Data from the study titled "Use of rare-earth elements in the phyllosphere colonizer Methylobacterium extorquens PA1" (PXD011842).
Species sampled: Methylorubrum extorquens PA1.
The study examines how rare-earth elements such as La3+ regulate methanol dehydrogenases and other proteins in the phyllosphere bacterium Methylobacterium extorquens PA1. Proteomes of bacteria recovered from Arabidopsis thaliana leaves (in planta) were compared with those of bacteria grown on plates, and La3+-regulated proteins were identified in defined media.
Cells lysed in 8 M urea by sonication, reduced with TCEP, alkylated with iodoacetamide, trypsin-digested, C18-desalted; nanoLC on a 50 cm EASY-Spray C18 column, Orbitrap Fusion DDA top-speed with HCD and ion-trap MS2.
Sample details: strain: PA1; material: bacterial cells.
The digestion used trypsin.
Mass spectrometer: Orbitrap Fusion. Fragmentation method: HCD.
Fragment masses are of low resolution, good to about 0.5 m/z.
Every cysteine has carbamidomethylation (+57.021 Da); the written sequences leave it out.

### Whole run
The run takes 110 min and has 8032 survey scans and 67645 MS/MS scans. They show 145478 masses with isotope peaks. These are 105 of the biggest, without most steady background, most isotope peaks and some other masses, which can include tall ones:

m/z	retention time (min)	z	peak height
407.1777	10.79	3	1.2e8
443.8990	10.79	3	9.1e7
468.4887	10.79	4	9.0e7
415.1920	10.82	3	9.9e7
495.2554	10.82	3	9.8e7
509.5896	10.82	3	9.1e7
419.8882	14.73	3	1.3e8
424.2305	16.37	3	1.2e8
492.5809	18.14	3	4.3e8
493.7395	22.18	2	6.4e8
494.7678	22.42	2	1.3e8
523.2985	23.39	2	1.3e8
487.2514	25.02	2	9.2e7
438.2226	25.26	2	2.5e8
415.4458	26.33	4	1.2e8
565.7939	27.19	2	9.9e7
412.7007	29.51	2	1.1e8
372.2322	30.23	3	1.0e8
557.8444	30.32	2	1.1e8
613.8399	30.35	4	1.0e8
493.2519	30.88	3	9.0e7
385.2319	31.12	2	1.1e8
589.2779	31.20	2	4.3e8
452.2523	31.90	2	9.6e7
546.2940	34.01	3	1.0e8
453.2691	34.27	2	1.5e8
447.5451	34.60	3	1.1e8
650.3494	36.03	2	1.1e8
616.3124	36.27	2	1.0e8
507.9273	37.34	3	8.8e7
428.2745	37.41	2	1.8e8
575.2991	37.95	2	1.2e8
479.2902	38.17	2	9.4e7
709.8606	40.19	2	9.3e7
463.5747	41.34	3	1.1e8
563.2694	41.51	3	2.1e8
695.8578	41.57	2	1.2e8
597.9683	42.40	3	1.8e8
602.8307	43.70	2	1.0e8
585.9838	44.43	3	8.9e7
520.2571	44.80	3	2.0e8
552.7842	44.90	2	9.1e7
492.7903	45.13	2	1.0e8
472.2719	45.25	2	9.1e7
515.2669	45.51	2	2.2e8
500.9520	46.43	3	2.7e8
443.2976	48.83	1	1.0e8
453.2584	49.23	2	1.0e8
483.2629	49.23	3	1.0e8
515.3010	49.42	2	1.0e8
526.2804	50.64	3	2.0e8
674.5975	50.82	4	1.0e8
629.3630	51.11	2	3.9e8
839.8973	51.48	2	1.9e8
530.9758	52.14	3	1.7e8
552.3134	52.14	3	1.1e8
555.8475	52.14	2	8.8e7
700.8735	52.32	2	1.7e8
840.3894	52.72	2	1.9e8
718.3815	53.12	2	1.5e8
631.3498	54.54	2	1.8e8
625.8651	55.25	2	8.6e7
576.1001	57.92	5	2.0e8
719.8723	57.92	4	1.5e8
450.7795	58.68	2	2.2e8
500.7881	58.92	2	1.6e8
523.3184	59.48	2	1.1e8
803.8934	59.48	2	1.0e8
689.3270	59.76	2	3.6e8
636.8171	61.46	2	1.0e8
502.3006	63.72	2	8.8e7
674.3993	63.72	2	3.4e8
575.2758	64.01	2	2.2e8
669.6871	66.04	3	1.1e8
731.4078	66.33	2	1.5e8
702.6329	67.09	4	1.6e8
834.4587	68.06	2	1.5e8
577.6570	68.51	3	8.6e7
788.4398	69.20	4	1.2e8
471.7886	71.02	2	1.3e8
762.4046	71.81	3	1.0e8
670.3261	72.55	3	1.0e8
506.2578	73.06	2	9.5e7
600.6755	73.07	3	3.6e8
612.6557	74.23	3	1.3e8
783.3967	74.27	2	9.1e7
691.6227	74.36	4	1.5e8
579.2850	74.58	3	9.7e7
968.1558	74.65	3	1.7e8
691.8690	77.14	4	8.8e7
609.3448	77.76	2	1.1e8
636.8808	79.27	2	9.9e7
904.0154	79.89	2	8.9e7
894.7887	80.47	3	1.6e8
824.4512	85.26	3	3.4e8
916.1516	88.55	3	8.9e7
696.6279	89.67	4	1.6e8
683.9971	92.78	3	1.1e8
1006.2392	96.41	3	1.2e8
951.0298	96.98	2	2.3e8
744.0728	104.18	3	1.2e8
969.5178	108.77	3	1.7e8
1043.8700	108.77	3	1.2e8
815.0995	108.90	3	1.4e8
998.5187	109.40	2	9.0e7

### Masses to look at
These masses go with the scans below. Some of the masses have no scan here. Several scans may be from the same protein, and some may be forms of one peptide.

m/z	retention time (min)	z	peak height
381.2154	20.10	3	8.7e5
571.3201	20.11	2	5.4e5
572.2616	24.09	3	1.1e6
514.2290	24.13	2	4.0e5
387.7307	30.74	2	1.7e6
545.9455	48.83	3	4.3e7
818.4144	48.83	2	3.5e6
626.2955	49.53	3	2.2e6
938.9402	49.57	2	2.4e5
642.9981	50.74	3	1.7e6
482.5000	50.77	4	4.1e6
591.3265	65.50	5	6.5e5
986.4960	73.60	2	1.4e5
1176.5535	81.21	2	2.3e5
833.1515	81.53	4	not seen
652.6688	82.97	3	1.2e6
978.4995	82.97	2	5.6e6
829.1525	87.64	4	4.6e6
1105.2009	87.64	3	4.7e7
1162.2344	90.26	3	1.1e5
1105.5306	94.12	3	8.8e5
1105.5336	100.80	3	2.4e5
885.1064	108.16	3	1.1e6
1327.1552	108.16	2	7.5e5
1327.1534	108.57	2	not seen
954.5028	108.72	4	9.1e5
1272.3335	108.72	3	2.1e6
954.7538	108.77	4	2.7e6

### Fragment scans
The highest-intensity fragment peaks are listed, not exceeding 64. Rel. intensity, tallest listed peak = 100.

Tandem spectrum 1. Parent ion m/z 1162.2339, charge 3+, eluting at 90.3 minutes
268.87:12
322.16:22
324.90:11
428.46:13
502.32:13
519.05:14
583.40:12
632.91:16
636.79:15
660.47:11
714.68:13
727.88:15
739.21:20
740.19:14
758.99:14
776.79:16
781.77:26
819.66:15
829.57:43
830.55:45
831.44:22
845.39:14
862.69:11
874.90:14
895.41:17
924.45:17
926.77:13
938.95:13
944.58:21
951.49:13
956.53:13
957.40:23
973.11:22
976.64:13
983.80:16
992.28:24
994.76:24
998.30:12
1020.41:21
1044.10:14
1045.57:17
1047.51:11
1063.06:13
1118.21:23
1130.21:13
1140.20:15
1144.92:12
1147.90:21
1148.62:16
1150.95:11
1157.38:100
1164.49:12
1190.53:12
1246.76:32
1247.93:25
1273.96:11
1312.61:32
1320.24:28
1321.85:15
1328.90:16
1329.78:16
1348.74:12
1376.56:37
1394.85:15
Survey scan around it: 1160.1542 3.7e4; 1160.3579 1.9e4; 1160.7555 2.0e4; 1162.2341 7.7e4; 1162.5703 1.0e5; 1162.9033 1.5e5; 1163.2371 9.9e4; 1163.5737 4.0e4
Peaks accounted for: {"829.57": "y7", "944.58": "y8", "660.47": "y11++", "1376.56": "y12", "895.41": "y16++", "938.95": "y17++", "1246.76": "y24++", "1312.61": "y25++", "1044.10": "y29+++", "1164.49": "b11", "1328.90": "b25++", "845.39": "b7-NH3"}
Best hit: K[Carbamyl]LANYTQMGGGVVVFSLDGKGPYDDPNVGEWK
Match probability: 0.30
Alternatives: [Carbamyl]-KLANYTQMGGGVVVFSLDGKGPYDDPNVGEWK (0.05); something else (0.65)
The doubt is over which residue is modified.
Protein: Methanol dehydrogenase, alpha subunit (mxaF, A0A1P8QPB7, Methylorubrum extorquens), if the peptide is right

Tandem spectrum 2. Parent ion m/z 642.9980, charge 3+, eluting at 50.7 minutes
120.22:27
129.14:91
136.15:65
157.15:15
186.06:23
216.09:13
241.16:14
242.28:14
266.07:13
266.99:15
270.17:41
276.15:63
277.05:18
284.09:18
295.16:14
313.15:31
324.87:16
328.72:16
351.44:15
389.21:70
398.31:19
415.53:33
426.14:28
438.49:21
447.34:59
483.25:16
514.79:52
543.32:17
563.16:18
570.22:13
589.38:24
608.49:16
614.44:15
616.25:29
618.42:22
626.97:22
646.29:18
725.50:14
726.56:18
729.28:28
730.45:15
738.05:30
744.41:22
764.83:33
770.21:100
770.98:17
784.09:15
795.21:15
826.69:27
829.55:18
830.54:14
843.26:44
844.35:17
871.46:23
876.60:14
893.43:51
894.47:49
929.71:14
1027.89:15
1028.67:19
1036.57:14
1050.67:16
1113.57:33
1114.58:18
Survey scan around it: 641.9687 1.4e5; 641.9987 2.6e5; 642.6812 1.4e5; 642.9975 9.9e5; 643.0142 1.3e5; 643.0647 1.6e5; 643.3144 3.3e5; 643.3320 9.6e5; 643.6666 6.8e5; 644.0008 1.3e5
Peaks accounted for: {"284.09": "y2", "893.43": "y7", "447.34": "y7++", "1113.57": "y9", "770.21": "y14++", "826.69": "y15++", "276.15": "b2", "389.21": "b3", "351.44": "b7++", "871.46": "b9", "129.14": "y1-H2O", "136.15": "Imm-Y", "1114.58": "y9 M+1"}
Best hit: FKIPSGAIGYPM[Oxidation]TYTHK
Match probability: 0.99
Alternatives: -
Protein: Methanol dehydrogenase, alpha subunit (mxaF, A0A1P8QPB7, Methylorubrum extorquens)

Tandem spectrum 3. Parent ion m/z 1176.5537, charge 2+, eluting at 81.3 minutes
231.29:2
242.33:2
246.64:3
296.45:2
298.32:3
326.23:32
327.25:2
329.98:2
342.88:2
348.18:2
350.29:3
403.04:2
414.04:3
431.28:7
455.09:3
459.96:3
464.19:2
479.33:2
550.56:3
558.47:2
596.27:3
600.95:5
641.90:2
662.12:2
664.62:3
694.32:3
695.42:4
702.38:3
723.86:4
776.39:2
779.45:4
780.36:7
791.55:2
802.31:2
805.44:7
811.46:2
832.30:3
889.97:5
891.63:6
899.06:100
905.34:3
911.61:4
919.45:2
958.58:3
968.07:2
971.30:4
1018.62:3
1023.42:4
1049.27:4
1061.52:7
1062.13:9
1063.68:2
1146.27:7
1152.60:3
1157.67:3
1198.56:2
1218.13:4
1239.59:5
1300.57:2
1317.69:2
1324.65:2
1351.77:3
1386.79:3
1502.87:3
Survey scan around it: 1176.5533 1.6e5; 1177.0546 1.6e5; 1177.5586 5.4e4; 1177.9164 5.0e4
Peaks accounted for: {"431.28": "y4", "805.44": "y8", "1152.60": "y11", "1239.59": "y12", "1386.79": "y13", "899.06": "y17++", "231.29": "b2"}
Best hit: TEPLDPPTDFSFTVSATDGQAR
Match probability: 0.90
Alternatives: -
Protein: Queuine tRNA-ribosyltransferase (tgt, A0A1S1P333, Methylorubrum extorquens)

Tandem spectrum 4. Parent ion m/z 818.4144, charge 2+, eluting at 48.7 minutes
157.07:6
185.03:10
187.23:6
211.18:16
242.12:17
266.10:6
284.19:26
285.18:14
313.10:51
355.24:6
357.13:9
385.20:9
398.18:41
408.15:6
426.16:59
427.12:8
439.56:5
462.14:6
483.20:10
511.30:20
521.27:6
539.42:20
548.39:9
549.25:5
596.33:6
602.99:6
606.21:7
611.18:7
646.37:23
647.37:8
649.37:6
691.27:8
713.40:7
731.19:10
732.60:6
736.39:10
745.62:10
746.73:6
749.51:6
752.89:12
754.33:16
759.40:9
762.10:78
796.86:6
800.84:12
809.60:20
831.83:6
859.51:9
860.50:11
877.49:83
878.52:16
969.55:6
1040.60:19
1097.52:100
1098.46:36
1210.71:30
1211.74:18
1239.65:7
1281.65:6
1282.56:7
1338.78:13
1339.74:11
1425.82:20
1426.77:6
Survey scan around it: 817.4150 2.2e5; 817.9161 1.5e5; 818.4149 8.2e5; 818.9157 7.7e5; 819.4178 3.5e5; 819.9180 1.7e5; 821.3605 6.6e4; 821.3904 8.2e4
Peaks accounted for: {"284.19": "y2", "385.20": "y3", "548.39": "y4", "649.37": "y5", "877.49": "y7", "439.56": "y7++", "1040.60": "y8", "1097.52": "y9", "1210.71": "y10", "606.21": "y10++", "1281.65": "y11", "1338.78": "y12", "1425.82": "y13", "713.40": "y13++", "762.10": "y14++", "211.18": "b2", "355.24": "b4", "426.16": "b5", "539.42": "b6", "596.33": "b7", "759.40": "b8", "745.62": "b14++", "266.10": "y2-H2O", "859.51": "y7-H2O", "860.50": "y7-NH3", "408.15": "b5-H2O", "969.55": "b10-H2O", "398.18": "a5", "511.30": "a6", "809.60": "parent-H2O++", "427.12": "b5 M+1", "878.52": "y7 M+1", "1098.46": "y9 M+1", "1211.74": "y10 M+1", "1339.74": "y12 M+1", "1426.77": "y13 M+1"}
Best hit: IPSGAIGYPMTYTHK
Match probability: 0.99
Alternatives: -
Protein: Methanol dehydrogenase, alpha subunit (mxaF, A0A1P8QPB7, Methylorubrum extorquens)

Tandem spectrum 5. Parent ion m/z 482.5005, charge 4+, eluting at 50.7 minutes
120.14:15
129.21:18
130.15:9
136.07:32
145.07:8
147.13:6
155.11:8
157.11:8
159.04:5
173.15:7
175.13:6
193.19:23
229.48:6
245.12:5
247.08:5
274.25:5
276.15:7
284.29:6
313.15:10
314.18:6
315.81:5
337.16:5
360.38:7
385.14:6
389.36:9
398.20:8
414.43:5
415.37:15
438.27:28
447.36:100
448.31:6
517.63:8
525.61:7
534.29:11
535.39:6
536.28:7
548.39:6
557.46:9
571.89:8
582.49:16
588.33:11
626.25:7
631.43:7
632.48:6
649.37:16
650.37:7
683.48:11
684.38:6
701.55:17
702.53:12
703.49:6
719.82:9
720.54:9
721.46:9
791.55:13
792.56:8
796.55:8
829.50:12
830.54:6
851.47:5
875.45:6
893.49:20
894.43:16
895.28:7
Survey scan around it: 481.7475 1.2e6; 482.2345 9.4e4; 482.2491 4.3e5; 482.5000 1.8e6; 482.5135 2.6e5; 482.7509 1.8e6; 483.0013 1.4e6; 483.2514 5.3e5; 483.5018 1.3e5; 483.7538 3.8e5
Same neutral mass as scan 2, in a different charge state and at about the same time. Shared peaks include that scan's b2, b3, y2, y7 and y7++.
Peaks accounted for: {"147.13": "y1", "284.29": "y2", "193.19": "y3++", "548.39": "y4", "649.37": "y5", "893.49": "y7", "447.36": "y7++", "721.46": "y13++", "276.15": "b2", "389.36": "b3", "701.55": "b7", "129.21": "y1-H2O", "875.45": "y7-H2O", "683.48": "b7-H2O", "557.46": "y9++ or b11-H2O++", "120.14": "Imm-F", "136.07": "Imm-Y", "650.37": "y5 M+1"}
Best hit: FKIPSGAIGYPM[Oxidation]TYTHK
Match probability: 0.99
Alternatives: -
Protein: Methanol dehydrogenase, alpha subunit (mxaF, A0A1P8QPB7, Methylorubrum extorquens)

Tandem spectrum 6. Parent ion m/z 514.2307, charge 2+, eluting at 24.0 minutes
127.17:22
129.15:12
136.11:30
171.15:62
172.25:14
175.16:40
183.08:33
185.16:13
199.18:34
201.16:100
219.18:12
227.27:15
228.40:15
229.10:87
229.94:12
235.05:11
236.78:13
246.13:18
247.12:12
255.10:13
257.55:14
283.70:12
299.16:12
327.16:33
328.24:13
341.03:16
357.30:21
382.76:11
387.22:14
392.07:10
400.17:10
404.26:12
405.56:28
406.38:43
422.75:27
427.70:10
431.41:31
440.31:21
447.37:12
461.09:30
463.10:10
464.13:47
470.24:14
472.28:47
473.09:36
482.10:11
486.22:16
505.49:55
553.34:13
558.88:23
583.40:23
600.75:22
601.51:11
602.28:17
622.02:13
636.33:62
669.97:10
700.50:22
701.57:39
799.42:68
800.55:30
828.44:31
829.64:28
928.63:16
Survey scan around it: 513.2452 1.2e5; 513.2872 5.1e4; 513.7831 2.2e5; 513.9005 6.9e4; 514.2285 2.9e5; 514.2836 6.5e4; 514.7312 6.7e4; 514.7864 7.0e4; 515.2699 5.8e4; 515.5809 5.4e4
Peaks accounted for: {"175.16": "y1", "464.13": "y4", "636.33": "y6", "799.42": "y7", "400.17": "y7++", "229.10": "b2", "392.07": "b3", "201.16": "a2", "505.49": "parent-H2O++", "136.11": "Imm-Y", "800.55": "y7 M+1"}
Best hit: VEYGDGTMR
Match probability: 0.99
Alternatives: -
Protein: DUF2093 domain-containing protein (BK022_27295, Q8VMU8, Methylorubrum extorquens)

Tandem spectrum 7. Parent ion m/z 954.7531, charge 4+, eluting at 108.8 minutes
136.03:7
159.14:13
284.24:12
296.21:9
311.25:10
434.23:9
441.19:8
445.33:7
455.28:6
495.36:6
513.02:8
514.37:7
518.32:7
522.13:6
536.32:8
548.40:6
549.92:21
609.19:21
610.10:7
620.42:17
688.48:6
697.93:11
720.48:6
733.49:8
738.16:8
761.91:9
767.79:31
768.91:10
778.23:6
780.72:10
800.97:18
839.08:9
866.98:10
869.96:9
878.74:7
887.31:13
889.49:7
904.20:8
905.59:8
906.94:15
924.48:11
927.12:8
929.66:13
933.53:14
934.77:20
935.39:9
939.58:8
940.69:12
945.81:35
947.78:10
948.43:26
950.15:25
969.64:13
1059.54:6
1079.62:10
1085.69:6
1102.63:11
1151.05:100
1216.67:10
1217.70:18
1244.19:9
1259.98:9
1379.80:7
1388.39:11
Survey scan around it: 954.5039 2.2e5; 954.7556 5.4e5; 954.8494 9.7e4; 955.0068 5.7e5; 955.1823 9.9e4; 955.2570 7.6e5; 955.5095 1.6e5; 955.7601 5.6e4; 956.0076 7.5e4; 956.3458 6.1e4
Peaks accounted for: {"720.48": "y7", "947.78": "y10", "1216.67": "y13", "609.19": "y13++", "889.49": "y18++", "767.79": "y24+++", "620.42": "b6", "733.49": "b7", "1059.54": "b9", "929.66": "y10-H2O", "1151.05": "y24++ or b22++", "950.15": "parent-H2O++++", "136.03": "Imm-Y"}
Best hit: GTQYVAIYYGVGGWPGVGLVFDLADPTAGLGAVGAFKK at M+1
Match probability: 0.90
Alternatives: -
Protein: Methanol dehydrogenase, alpha subunit (mxaF, A0A1P8QPB7, Methylorubrum extorquens)

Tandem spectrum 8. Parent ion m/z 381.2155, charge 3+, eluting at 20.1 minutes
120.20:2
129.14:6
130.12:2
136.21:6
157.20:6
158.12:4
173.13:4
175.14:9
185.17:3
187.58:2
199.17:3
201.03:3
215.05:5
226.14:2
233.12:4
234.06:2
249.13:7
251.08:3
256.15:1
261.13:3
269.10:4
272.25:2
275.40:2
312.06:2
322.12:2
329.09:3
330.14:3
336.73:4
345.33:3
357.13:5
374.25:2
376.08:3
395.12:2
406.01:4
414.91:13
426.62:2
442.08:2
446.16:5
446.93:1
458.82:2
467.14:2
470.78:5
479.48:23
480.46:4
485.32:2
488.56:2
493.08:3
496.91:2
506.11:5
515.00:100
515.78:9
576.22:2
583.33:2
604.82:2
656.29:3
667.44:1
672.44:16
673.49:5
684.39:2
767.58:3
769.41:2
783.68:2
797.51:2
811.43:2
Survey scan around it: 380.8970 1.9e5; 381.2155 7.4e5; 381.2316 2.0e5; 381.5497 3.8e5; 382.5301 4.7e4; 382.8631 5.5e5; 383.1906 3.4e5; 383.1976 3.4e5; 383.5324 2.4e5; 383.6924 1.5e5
Peaks accounted for: {"175.14": "y1", "345.33": "y3", "446.16": "y4", "672.44": "y6", "336.73": "y6++", "414.91": "y7++", "479.48": "y8++", "515.00": "y9++", "185.17": "b2", "797.51": "b7", "673.49": "y6 M+1"}
Best hit: IAERPETLGR
Match probability: 0.99
Alternatives: -
Protein: DUF1674 domain-containing protein (KEC54_03025, A0A1P8QL92, Methylorubrum extorquens)

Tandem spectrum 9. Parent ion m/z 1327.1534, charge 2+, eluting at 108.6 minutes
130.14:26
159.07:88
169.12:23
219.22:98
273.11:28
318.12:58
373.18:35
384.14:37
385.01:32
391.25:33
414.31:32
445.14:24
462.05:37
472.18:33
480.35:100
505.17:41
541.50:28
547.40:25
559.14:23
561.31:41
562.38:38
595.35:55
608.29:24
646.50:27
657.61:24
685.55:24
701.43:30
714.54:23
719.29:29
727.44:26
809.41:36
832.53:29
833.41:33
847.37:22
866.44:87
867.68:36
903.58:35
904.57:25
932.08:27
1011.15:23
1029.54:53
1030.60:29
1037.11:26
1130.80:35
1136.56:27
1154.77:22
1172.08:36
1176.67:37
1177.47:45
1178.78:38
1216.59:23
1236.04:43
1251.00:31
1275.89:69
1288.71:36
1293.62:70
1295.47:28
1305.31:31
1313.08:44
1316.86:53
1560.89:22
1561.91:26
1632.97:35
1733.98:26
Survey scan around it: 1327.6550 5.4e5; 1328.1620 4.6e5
Peaks accounted for: {"480.35": "y4", "595.35": "y5", "809.41": "y7", "866.44": "y8", "1029.54": "y9", "1176.67": "y10", "1560.89": "y14", "219.22": "b2", "318.12": "b3", "561.31": "b5", "719.29": "b7", "130.14": "y1-NH3", "701.43": "b7-H2O", "832.53": "b8-H2O", "159.07": "Imm-W", "1030.60": "y9 M+1", "1561.91": "y14 M+1"}
Best hit: FAVWGGTMATAGDLVFYGTLDGYLK
Match probability: 0.99
Alternatives: -
Protein: Methanol dehydrogenase, alpha subunit (mxaF, A0A1P8QPB7, Methylorubrum extorquens)

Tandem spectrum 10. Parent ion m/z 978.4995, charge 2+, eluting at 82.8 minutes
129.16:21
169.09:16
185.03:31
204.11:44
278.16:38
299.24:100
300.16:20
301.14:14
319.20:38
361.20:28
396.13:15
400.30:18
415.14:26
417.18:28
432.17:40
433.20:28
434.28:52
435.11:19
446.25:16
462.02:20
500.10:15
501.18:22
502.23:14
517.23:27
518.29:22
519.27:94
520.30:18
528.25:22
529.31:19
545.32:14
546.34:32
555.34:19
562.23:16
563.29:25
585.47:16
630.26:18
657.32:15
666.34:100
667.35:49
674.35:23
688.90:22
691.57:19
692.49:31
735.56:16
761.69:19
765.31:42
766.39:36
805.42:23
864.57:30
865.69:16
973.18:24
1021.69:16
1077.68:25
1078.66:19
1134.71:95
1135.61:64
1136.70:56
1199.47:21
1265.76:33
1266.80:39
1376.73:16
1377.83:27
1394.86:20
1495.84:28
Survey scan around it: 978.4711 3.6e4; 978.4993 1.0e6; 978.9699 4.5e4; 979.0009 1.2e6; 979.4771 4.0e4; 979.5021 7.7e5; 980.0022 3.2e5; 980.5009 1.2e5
Peaks accounted for: {"204.11": "y2", "319.20": "y3", "432.17": "y4", "519.27": "y5", "666.34": "y6", "765.31": "y7", "864.57": "y8", "1077.68": "y11", "1134.71": "y12", "1265.76": "y13", "185.03": "b2", "299.24": "b3", "462.02": "b4", "563.29": "b5", "691.57": "b6", "129.16": "y1-H2O", "415.14": "y4-NH3", "501.18": "y5-H2O", "1376.73": "y14-NH3", "545.32": "b5-H2O", "546.34": "b5-NH3", "674.35": "b6-NH3", "805.42": "b7-NH3", "434.28": "a4", "520.30": "y5 M+1", "667.35": "y6 M+1", "865.69": "y8 M+1", "1078.66": "y11 M+1", "1135.61": "y12 M+1"}
Best hit: LANYTQMGGGVVVFSLDGK
Match probability: 0.99
Alternatives: -
Protein: Methanol dehydrogenase, alpha subunit (mxaF, A0A1P8QPB7, Methylorubrum extorquens)

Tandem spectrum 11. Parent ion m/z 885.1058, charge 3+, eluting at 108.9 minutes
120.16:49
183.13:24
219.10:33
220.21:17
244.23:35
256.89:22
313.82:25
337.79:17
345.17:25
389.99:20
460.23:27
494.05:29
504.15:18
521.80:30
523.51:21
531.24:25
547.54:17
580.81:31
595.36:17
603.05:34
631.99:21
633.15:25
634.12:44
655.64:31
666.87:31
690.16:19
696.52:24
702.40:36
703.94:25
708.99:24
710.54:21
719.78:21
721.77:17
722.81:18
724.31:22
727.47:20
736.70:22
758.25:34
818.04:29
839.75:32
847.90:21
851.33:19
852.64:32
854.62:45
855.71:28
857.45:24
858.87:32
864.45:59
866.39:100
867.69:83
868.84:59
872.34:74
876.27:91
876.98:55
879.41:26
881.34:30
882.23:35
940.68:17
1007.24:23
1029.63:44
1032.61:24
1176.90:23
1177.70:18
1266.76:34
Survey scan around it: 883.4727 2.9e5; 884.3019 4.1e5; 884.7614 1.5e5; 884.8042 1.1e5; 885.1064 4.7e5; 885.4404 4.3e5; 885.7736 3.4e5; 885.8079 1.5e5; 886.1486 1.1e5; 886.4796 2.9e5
Same neutral mass as scan 9, in a different charge state and at about the same time. Shared peaks include that scan's b2, y5, y8 and y9.
Peaks accounted for: {"595.36": "y5", "866.39": "y8", "1029.63": "y9", "219.10": "b2", "504.15": "b4", "633.15": "b13++", "690.16": "b14++", "879.41": "parent-H2O+++", "120.16": "Imm-F"}
Best hit: FAVWGGTMATAGDLVFYGTLDGYLK
Match probability: 0.90
Alternatives: -
Protein: Methanol dehydrogenase, alpha subunit (mxaF, A0A1P8QPB7, Methylorubrum extorquens)

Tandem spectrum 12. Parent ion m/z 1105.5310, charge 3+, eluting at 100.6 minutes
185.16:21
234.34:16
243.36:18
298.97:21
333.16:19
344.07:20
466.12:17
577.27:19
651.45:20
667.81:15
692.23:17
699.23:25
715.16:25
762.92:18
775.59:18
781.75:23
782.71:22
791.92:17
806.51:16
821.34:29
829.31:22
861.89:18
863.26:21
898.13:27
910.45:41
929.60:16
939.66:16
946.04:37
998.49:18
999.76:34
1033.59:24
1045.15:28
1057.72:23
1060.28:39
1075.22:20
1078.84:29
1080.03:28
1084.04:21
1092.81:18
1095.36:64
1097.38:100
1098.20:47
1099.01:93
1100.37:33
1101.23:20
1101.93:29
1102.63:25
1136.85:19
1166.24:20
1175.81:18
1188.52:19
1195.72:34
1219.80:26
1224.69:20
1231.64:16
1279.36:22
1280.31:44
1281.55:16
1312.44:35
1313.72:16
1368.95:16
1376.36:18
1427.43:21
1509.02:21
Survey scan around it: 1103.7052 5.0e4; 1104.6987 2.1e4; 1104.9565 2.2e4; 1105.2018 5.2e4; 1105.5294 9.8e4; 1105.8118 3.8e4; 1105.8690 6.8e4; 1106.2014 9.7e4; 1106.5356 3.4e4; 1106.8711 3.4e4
Peaks accounted for: nothing assigned
Best hit: unknown

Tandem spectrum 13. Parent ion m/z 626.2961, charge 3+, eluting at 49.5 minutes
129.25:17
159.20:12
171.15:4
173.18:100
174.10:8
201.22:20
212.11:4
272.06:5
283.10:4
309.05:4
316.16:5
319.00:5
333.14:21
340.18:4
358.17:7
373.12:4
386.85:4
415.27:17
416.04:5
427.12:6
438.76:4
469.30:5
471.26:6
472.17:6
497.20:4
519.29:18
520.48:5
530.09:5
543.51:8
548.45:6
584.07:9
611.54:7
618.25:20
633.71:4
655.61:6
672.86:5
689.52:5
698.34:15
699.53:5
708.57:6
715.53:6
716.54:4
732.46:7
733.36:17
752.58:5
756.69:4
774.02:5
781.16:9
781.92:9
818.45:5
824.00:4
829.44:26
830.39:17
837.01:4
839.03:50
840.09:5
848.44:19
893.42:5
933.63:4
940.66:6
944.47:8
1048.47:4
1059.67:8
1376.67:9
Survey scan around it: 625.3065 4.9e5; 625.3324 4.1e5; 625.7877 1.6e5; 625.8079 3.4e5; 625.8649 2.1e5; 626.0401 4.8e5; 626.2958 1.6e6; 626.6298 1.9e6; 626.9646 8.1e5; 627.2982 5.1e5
Peaks accounted for: {"333.14": "y2", "519.29": "y4", "618.25": "y5", "732.46": "y6", "829.44": "y7", "415.27": "y7++", "944.47": "y8", "1059.67": "y9", "1376.67": "y12", "781.16": "y14++", "839.03": "y15++", "201.22": "b2", "373.12": "b4", "818.45": "b8", "933.63": "b9", "1048.47": "b10", "708.57": "b14++", "129.25": "y1-H2O", "173.18": "a2", "159.20": "Imm-W", "520.48": "y4 M+1", "830.39": "y7 M+1"}
Best hit: SLDGKGPYDDPNVGEWK
Match probability: 0.99
Alternatives: -
Protein: Methanol dehydrogenase, alpha subunit (mxaF, A0A1P8QPB7, Methylorubrum extorquens)

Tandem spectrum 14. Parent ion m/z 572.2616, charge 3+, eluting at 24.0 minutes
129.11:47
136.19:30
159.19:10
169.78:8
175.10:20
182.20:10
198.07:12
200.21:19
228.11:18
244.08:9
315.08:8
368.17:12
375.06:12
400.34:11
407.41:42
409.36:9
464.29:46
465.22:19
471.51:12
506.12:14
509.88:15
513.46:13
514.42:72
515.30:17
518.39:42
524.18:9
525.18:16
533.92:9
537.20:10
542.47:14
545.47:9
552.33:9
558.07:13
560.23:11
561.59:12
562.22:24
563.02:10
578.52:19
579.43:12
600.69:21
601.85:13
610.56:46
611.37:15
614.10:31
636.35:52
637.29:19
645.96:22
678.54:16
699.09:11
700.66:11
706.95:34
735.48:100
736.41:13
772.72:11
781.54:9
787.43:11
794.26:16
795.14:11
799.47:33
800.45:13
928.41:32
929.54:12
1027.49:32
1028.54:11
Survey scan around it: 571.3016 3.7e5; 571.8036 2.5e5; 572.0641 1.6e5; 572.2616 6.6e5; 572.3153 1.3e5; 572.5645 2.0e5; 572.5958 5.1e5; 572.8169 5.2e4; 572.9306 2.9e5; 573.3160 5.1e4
Relative to scan 6, the neutral mass is about 687.32 Da heavier. The peaks in common include scan 6's y1, y4, y6, y7 and y7++.
Peaks accounted for: {"175.10": "y1", "407.41": "y3", "464.29": "y4", "636.35": "y6", "799.47": "y7", "400.34": "y7++", "928.41": "y8", "1027.49": "y9", "514.42": "y9++", "578.52": "y10++", "614.10": "y11++", "678.54": "y12++", "706.95": "y13++", "735.48": "y14++", "560.23": "b7", "787.43": "b9", "228.11": "b3-H2O", "645.96": "b14-H2O++", "136.19": "Imm-Y", "465.22": "y4 M+1", "637.29": "y6 M+1", "800.45": "y7 M+1", "929.54": "y8 M+1", "1028.54": "y9 M+1"}
Best hit: GSTGGEAKVEYGDGTMR
Match probability: 0.99
Alternatives: -
Protein: DUF2093 domain-containing protein (BK022_27295, Q8VMU8, Methylorubrum extorquens)

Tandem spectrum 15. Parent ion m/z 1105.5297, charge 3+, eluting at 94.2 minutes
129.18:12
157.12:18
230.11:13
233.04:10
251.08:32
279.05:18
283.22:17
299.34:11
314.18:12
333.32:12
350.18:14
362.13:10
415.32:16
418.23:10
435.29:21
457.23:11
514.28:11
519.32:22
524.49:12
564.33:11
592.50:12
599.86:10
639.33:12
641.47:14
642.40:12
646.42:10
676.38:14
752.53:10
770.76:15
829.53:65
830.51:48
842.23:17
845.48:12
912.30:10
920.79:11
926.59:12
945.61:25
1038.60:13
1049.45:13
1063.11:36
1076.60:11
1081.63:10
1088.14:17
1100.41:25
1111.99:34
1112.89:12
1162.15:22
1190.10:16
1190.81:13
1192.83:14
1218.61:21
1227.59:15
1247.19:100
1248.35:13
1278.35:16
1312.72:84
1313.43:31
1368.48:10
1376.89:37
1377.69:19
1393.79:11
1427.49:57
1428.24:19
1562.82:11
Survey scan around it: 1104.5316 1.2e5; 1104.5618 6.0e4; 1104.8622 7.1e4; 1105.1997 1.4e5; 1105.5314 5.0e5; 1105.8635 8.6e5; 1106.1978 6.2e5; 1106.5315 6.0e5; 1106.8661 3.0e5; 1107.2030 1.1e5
Peaks accounted for: {"333.32": "y2", "519.32": "y4", "945.61": "y8", "1562.82": "y14", "1111.99": "y20++", "1190.10": "y22++", "1218.61": "y23++", "1247.19": "y24++", "1312.72": "y25++", "1376.89": "y26++", "299.34": "b3", "129.18": "y1-H2O", "157.12": "a2", "1427.49": "y27++ or b28++"}
Best hit: LANYTQMGGGVVVFSLDGKGPYDDPN[Deamidated]VGEWK
Match probability: 0.75
Alternatives: something else (0.25)
Protein: Methanol dehydrogenase, alpha subunit (mxaF, A0A1P8QPB7, Methylorubrum extorquens), if the peptide is right

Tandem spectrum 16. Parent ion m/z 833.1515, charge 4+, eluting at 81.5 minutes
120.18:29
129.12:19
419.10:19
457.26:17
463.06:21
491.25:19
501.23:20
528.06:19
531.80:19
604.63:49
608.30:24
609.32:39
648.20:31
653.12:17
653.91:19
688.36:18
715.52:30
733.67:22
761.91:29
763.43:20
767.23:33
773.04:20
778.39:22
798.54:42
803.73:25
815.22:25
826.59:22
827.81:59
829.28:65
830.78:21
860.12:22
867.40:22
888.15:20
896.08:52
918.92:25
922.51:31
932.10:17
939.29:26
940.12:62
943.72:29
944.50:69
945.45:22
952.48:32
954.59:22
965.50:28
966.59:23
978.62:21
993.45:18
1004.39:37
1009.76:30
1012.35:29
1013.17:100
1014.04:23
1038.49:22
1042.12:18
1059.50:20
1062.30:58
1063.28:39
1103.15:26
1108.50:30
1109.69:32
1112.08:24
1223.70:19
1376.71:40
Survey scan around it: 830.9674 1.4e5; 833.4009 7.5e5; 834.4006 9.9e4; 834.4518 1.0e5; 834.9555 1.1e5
Relative to scan 13, this peptide measures about 1452.71 Da heavier. Recurring here: that scan's y8, y9 and y12.
Peaks accounted for: {"944.50": "y8", "1059.50": "y9", "1376.71": "y12", "939.29": "y17++", "1012.35": "y18++", "1062.30": "y19++", "952.48": "b9", "1108.50": "b11", "827.81": "b16++", "129.12": "y1-H2O", "501.23": "y4-H2O", "761.91": "b15-H2O++", "120.18": "Imm-F", "945.45": "y8 M+1"}
Best hit: LANYTQM[Oxidation]GGGVVVFSLDGKGPYDDPNVGEWK
Match probability: 0.90
Alternatives: -
Protein: Methanol dehydrogenase, alpha subunit (mxaF, A0A1P8QPB7, Methylorubrum extorquens)

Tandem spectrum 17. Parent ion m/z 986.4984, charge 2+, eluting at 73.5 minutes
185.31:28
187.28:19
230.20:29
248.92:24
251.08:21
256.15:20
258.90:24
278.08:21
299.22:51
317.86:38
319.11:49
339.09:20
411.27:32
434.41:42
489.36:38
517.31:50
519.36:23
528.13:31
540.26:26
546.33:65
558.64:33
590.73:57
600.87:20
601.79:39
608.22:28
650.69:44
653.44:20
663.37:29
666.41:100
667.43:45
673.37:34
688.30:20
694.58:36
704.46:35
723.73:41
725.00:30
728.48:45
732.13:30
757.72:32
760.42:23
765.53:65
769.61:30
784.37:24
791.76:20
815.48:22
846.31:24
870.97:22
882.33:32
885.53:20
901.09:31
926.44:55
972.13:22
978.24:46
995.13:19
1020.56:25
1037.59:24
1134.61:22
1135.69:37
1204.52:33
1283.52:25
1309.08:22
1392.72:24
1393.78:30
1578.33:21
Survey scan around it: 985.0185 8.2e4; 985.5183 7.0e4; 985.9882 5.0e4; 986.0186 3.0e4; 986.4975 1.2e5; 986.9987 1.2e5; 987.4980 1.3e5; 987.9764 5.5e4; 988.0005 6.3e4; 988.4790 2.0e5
Against scan 10, this peptide measures about 16.00 Da heavier. Shared peaks include that scan's b2, b3, y3, y5, y6, y7 and y12.
Peaks accounted for: {"319.11": "y3", "519.36": "y5", "666.41": "y6", "765.53": "y7", "1020.56": "y10", "1134.61": "y12", "185.31": "b2", "299.22": "b3", "187.28": "y2-NH3", "1392.72": "y14-NH3", "885.53": "y17-H2O++", "546.33": "b5-NH3", "673.37": "b6-H2O", "663.37": "a6", "667.43": "y6 M+1"}
Best hit: LANYTQM[Oxidation]GGGVVVFSLDGK
Match probability: 0.90
Alternatives: -
Protein: Methanol dehydrogenase, alpha subunit (mxaF, A0A1P8QPB7, Methylorubrum extorquens)

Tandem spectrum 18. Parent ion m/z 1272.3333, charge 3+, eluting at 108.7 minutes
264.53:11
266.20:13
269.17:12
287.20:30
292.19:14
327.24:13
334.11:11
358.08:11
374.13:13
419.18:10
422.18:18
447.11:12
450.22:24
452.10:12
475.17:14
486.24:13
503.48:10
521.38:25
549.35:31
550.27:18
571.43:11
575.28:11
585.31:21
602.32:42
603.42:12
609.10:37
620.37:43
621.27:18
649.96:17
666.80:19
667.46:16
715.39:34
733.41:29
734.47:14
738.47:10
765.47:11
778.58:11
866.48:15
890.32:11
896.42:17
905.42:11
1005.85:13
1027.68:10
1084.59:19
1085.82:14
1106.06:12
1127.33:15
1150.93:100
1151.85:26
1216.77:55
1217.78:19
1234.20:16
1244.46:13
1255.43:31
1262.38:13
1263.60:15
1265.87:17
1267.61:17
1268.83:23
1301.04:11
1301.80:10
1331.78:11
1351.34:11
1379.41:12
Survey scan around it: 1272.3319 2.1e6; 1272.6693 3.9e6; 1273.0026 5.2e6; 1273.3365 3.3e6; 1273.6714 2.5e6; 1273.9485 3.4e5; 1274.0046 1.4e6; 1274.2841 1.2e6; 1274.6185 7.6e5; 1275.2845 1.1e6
Peaks accounted for: {"1216.77": "y13", "609.10": "y13++", "1331.78": "y14", "1301.04": "y27++", "287.20": "b3", "450.22": "b4", "549.35": "b5", "620.37": "b6", "733.41": "b7", "896.42": "b8", "269.17": "b3-H2O", "602.32": "b6-H2O", "715.39": "b7-H2O", "422.18": "a4 or y3", "1150.93": "y24++ or b22++", "603.42": "b6-H2O M+1", "621.27": "b6 M+1", "734.47": "b7 M+1", "1217.78": "y13 M+1"}
Best hit: GTQYVAIYYGVGGWPGVGLVFDLADPTAGLGAVGAFKK
Match probability: 0.90
Alternatives: -
Protein: Methanol dehydrogenase, alpha subunit (mxaF, A0A1P8QPB7, Methylorubrum extorquens)

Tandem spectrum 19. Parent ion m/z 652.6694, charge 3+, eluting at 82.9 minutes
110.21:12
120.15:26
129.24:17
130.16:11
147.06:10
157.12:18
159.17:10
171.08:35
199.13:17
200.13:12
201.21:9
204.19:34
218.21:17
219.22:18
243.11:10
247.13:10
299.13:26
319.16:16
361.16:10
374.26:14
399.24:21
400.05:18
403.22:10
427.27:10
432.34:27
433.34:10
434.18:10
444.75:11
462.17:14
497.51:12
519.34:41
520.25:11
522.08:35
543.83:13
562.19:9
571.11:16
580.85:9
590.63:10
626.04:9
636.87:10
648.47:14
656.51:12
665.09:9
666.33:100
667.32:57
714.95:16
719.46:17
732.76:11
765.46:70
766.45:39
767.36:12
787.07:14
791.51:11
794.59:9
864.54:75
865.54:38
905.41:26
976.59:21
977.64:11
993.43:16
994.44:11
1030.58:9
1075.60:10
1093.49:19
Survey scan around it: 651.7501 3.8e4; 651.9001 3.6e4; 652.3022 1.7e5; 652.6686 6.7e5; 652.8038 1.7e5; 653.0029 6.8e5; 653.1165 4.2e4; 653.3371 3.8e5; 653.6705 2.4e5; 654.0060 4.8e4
The same neutral mass as scan 10, at another charge and at about the same time. The peaks in common include scan 10's b3, y2, y3, y4, y5, y6, y7 and y8.
Peaks accounted for: {"147.06": "y1", "204.19": "y2", "319.16": "y3", "432.34": "y4", "519.34": "y5", "666.33": "y6", "765.46": "y7", "864.54": "y8", "299.13": "b3", "993.43": "b10", "497.51": "b10++", "719.46": "b14++", "905.41": "b18++", "636.87": "b13-H2O++", "157.12": "a2", "120.15": "Imm-F", "433.34": "y4 M+1", "520.25": "y5 M+1", "667.32": "y6 M+1", "766.45": "y7 M+1", "865.54": "y8 M+1", "994.44": "b10 M+1"}
Best hit: LANYTQMGGGVVVFSLDGK
Match probability: 0.99
Alternatives: -
Protein: Methanol dehydrogenase, alpha subunit (mxaF, A0A1P8QPB7, Methylorubrum extorquens)

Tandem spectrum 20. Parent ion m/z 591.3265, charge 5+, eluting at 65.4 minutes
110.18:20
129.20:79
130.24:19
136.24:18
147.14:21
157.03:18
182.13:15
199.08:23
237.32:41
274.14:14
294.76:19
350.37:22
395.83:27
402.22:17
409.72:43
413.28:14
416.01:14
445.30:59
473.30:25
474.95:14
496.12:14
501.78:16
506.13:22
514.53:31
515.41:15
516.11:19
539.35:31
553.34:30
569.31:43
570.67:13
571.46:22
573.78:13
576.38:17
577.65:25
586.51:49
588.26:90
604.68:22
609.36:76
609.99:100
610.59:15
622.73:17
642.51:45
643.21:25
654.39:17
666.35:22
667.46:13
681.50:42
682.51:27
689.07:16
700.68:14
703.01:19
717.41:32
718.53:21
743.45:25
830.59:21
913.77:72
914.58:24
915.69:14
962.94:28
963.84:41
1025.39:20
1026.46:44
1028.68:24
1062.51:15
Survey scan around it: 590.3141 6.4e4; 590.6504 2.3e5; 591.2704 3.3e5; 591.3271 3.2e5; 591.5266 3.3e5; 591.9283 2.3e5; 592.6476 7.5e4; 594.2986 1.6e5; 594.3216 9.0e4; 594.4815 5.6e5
Peaks accounted for: {"274.14": "y2", "402.22": "y3", "473.30": "y4", "237.32": "y4++", "588.26": "y5", "294.76": "y5++", "717.41": "y6", "830.59": "y7", "416.01": "y7++", "1028.68": "y9", "539.35": "b5", "681.50": "b7", "409.72": "b8++", "445.30": "b9++", "501.78": "b10++", "743.45": "b14++", "496.12": "b14+++", "913.77": "b17++", "609.36": "b17+++", "962.94": "b18++", "642.51": "b18+++", "1062.51": "b20++", "157.03": "y1-H2O", "110.18": "Imm-H"}
Best hit: IRPGDAAHAILDRVPQDVPTLEDAKVR
Match probability: 0.99
Alternatives: -
Protein: Uncharacterized protein (TK0001_5928, A0A2N9AYT4, Methylorubrum extorquens)

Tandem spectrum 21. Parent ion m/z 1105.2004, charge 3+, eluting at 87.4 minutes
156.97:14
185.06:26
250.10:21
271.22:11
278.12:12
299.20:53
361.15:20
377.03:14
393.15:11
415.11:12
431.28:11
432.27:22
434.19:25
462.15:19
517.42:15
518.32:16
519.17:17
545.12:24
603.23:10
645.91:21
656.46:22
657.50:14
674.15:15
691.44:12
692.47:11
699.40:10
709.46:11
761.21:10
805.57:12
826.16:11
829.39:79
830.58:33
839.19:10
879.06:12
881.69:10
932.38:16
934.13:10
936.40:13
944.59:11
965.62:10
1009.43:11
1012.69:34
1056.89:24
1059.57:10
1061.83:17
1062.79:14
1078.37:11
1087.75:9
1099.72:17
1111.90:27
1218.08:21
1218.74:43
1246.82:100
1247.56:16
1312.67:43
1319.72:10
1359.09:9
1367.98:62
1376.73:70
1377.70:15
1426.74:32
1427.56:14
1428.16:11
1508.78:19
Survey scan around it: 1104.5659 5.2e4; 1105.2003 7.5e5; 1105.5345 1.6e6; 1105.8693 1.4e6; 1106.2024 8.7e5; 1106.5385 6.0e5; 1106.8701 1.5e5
Compared with scan 13, this peptide measures about 1436.71 Da heavier. Shared peaks include that scan's y4, y7, y7++ and y15++.
Peaks accounted for: {"519.17": "y4", "829.39": "y7", "415.11": "y7++", "839.19": "y15++", "1012.69": "y18++", "1111.90": "y20++", "1218.08": "y23++", "1246.82": "y24++", "185.06": "b2", "299.20": "b3", "936.40": "b9", "645.91": "b13++", "545.12": "b5-H2O", "271.22": "a3", "434.19": "a4", "462.15": "y3 or b4", "1426.74": "y27++ or b28++", "830.58": "y7 M+1"}
Best hit: LANYTQMGGGVVVFSLDGKGPYDDPNVGEWK
Match probability: 0.99
Alternatives: -
Protein: Methanol dehydrogenase, alpha subunit (mxaF, A0A1P8QPB7, Methylorubrum extorquens)

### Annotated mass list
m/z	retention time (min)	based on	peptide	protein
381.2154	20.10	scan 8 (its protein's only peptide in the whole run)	IAERPETLGR	DUF1674 domain-containing protein (A0A1P8QL92) (rests on one peptide)
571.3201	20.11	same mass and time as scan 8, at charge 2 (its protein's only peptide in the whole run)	IAERPETLGR	DUF1674 domain-containing protein (A0A1P8QL92) (rests on one peptide)
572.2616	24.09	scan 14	GSTGGEAKVEYGDGTMR	DUF2093 domain-containing protein (Q8VMU8)
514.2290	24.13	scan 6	VEYGDGTMR	DUF2093 domain-containing protein (Q8VMU8)
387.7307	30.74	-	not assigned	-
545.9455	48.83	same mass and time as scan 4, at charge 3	IPSGAIGYPMTYTHK	mxaF
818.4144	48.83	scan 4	IPSGAIGYPMTYTHK	mxaF
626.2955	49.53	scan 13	SLDGKGPYDDPNVGEWK	mxaF
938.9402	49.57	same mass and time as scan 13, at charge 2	SLDGKGPYDDPNVGEWK	mxaF
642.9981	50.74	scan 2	FKIPSGAIGYPM[Oxidation]TYTHK	mxaF
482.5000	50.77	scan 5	FKIPSGAIGYPM[Oxidation]TYTHK	mxaF
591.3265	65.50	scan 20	IRPGDAAHAILDRVPQDVPTLEDAKVR	Uncharacterized protein (A0A2N9AYT4)
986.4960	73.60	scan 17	LANYTQM[Oxidation]GGGVVVFSLDGK	mxaF
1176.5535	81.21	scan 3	TEPLDPPTDFSFTVSATDGQAR	tgt
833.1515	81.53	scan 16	LANYTQM[Oxidation]GGGVVVFSLDGKGPYDDPNVGEWK	mxaF
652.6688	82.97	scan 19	LANYTQMGGGVVVFSLDGK	mxaF
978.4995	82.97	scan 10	LANYTQMGGGVVVFSLDGK	mxaF
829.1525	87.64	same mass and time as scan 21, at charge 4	LANYTQMGGGVVVFSLDGKGPYDDPNVGEWK	mxaF
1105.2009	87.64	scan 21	LANYTQMGGGVVVFSLDGKGPYDDPNVGEWK	mxaF
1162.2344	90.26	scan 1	K[Carbamyl]LANYTQMGGGVVVFSLDGKGPYDDPNVGEWK (only a guess)	mxaF, if the peptide is right
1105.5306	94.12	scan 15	LANYTQMGGGVVVFSLDGKGPYDDPN[Deamidated]VGEWK (uncertain)	mxaF, if the peptide is right
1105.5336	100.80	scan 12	not assigned	-
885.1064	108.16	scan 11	FAVWGGTMATAGDLVFYGTLDGYLK	mxaF
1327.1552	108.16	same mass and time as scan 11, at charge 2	FAVWGGTMATAGDLVFYGTLDGYLK	mxaF
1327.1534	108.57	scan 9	FAVWGGTMATAGDLVFYGTLDGYLK	mxaF
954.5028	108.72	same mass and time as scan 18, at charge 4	GTQYVAIYYGVGGWPGVGLVFDLADPTAGLGAVGAFKK	mxaF
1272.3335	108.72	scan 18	GTQYVAIYYGVGGWPGVGLVFDLADPTAGLGAVGAFKK	mxaF
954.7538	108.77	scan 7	GTQYVAIYYGVGGWPGVGLVFDLADPTAGLGAVGAFKK at M+1	mxaF

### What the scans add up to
- Scans 2, 4, 5, 7, 9, 10, 11, 13, 16, 17, 18, 19 and 21: 7 peptides of Methanol dehydrogenase, alpha subunit (mxaF, A0A1P8QPB7, Methylorubrum extorquens). These scans cover residues 500-524 and 537-622 of its 626 residues. Scans 1 and 15 may belong here too.
- Scans 6 and 14: 2 peptides of DUF2093 domain-containing protein (BK022_27295, Q8VMU8, Methylorubrum extorquens). These scans cover residues 8-24 of its 74 residues.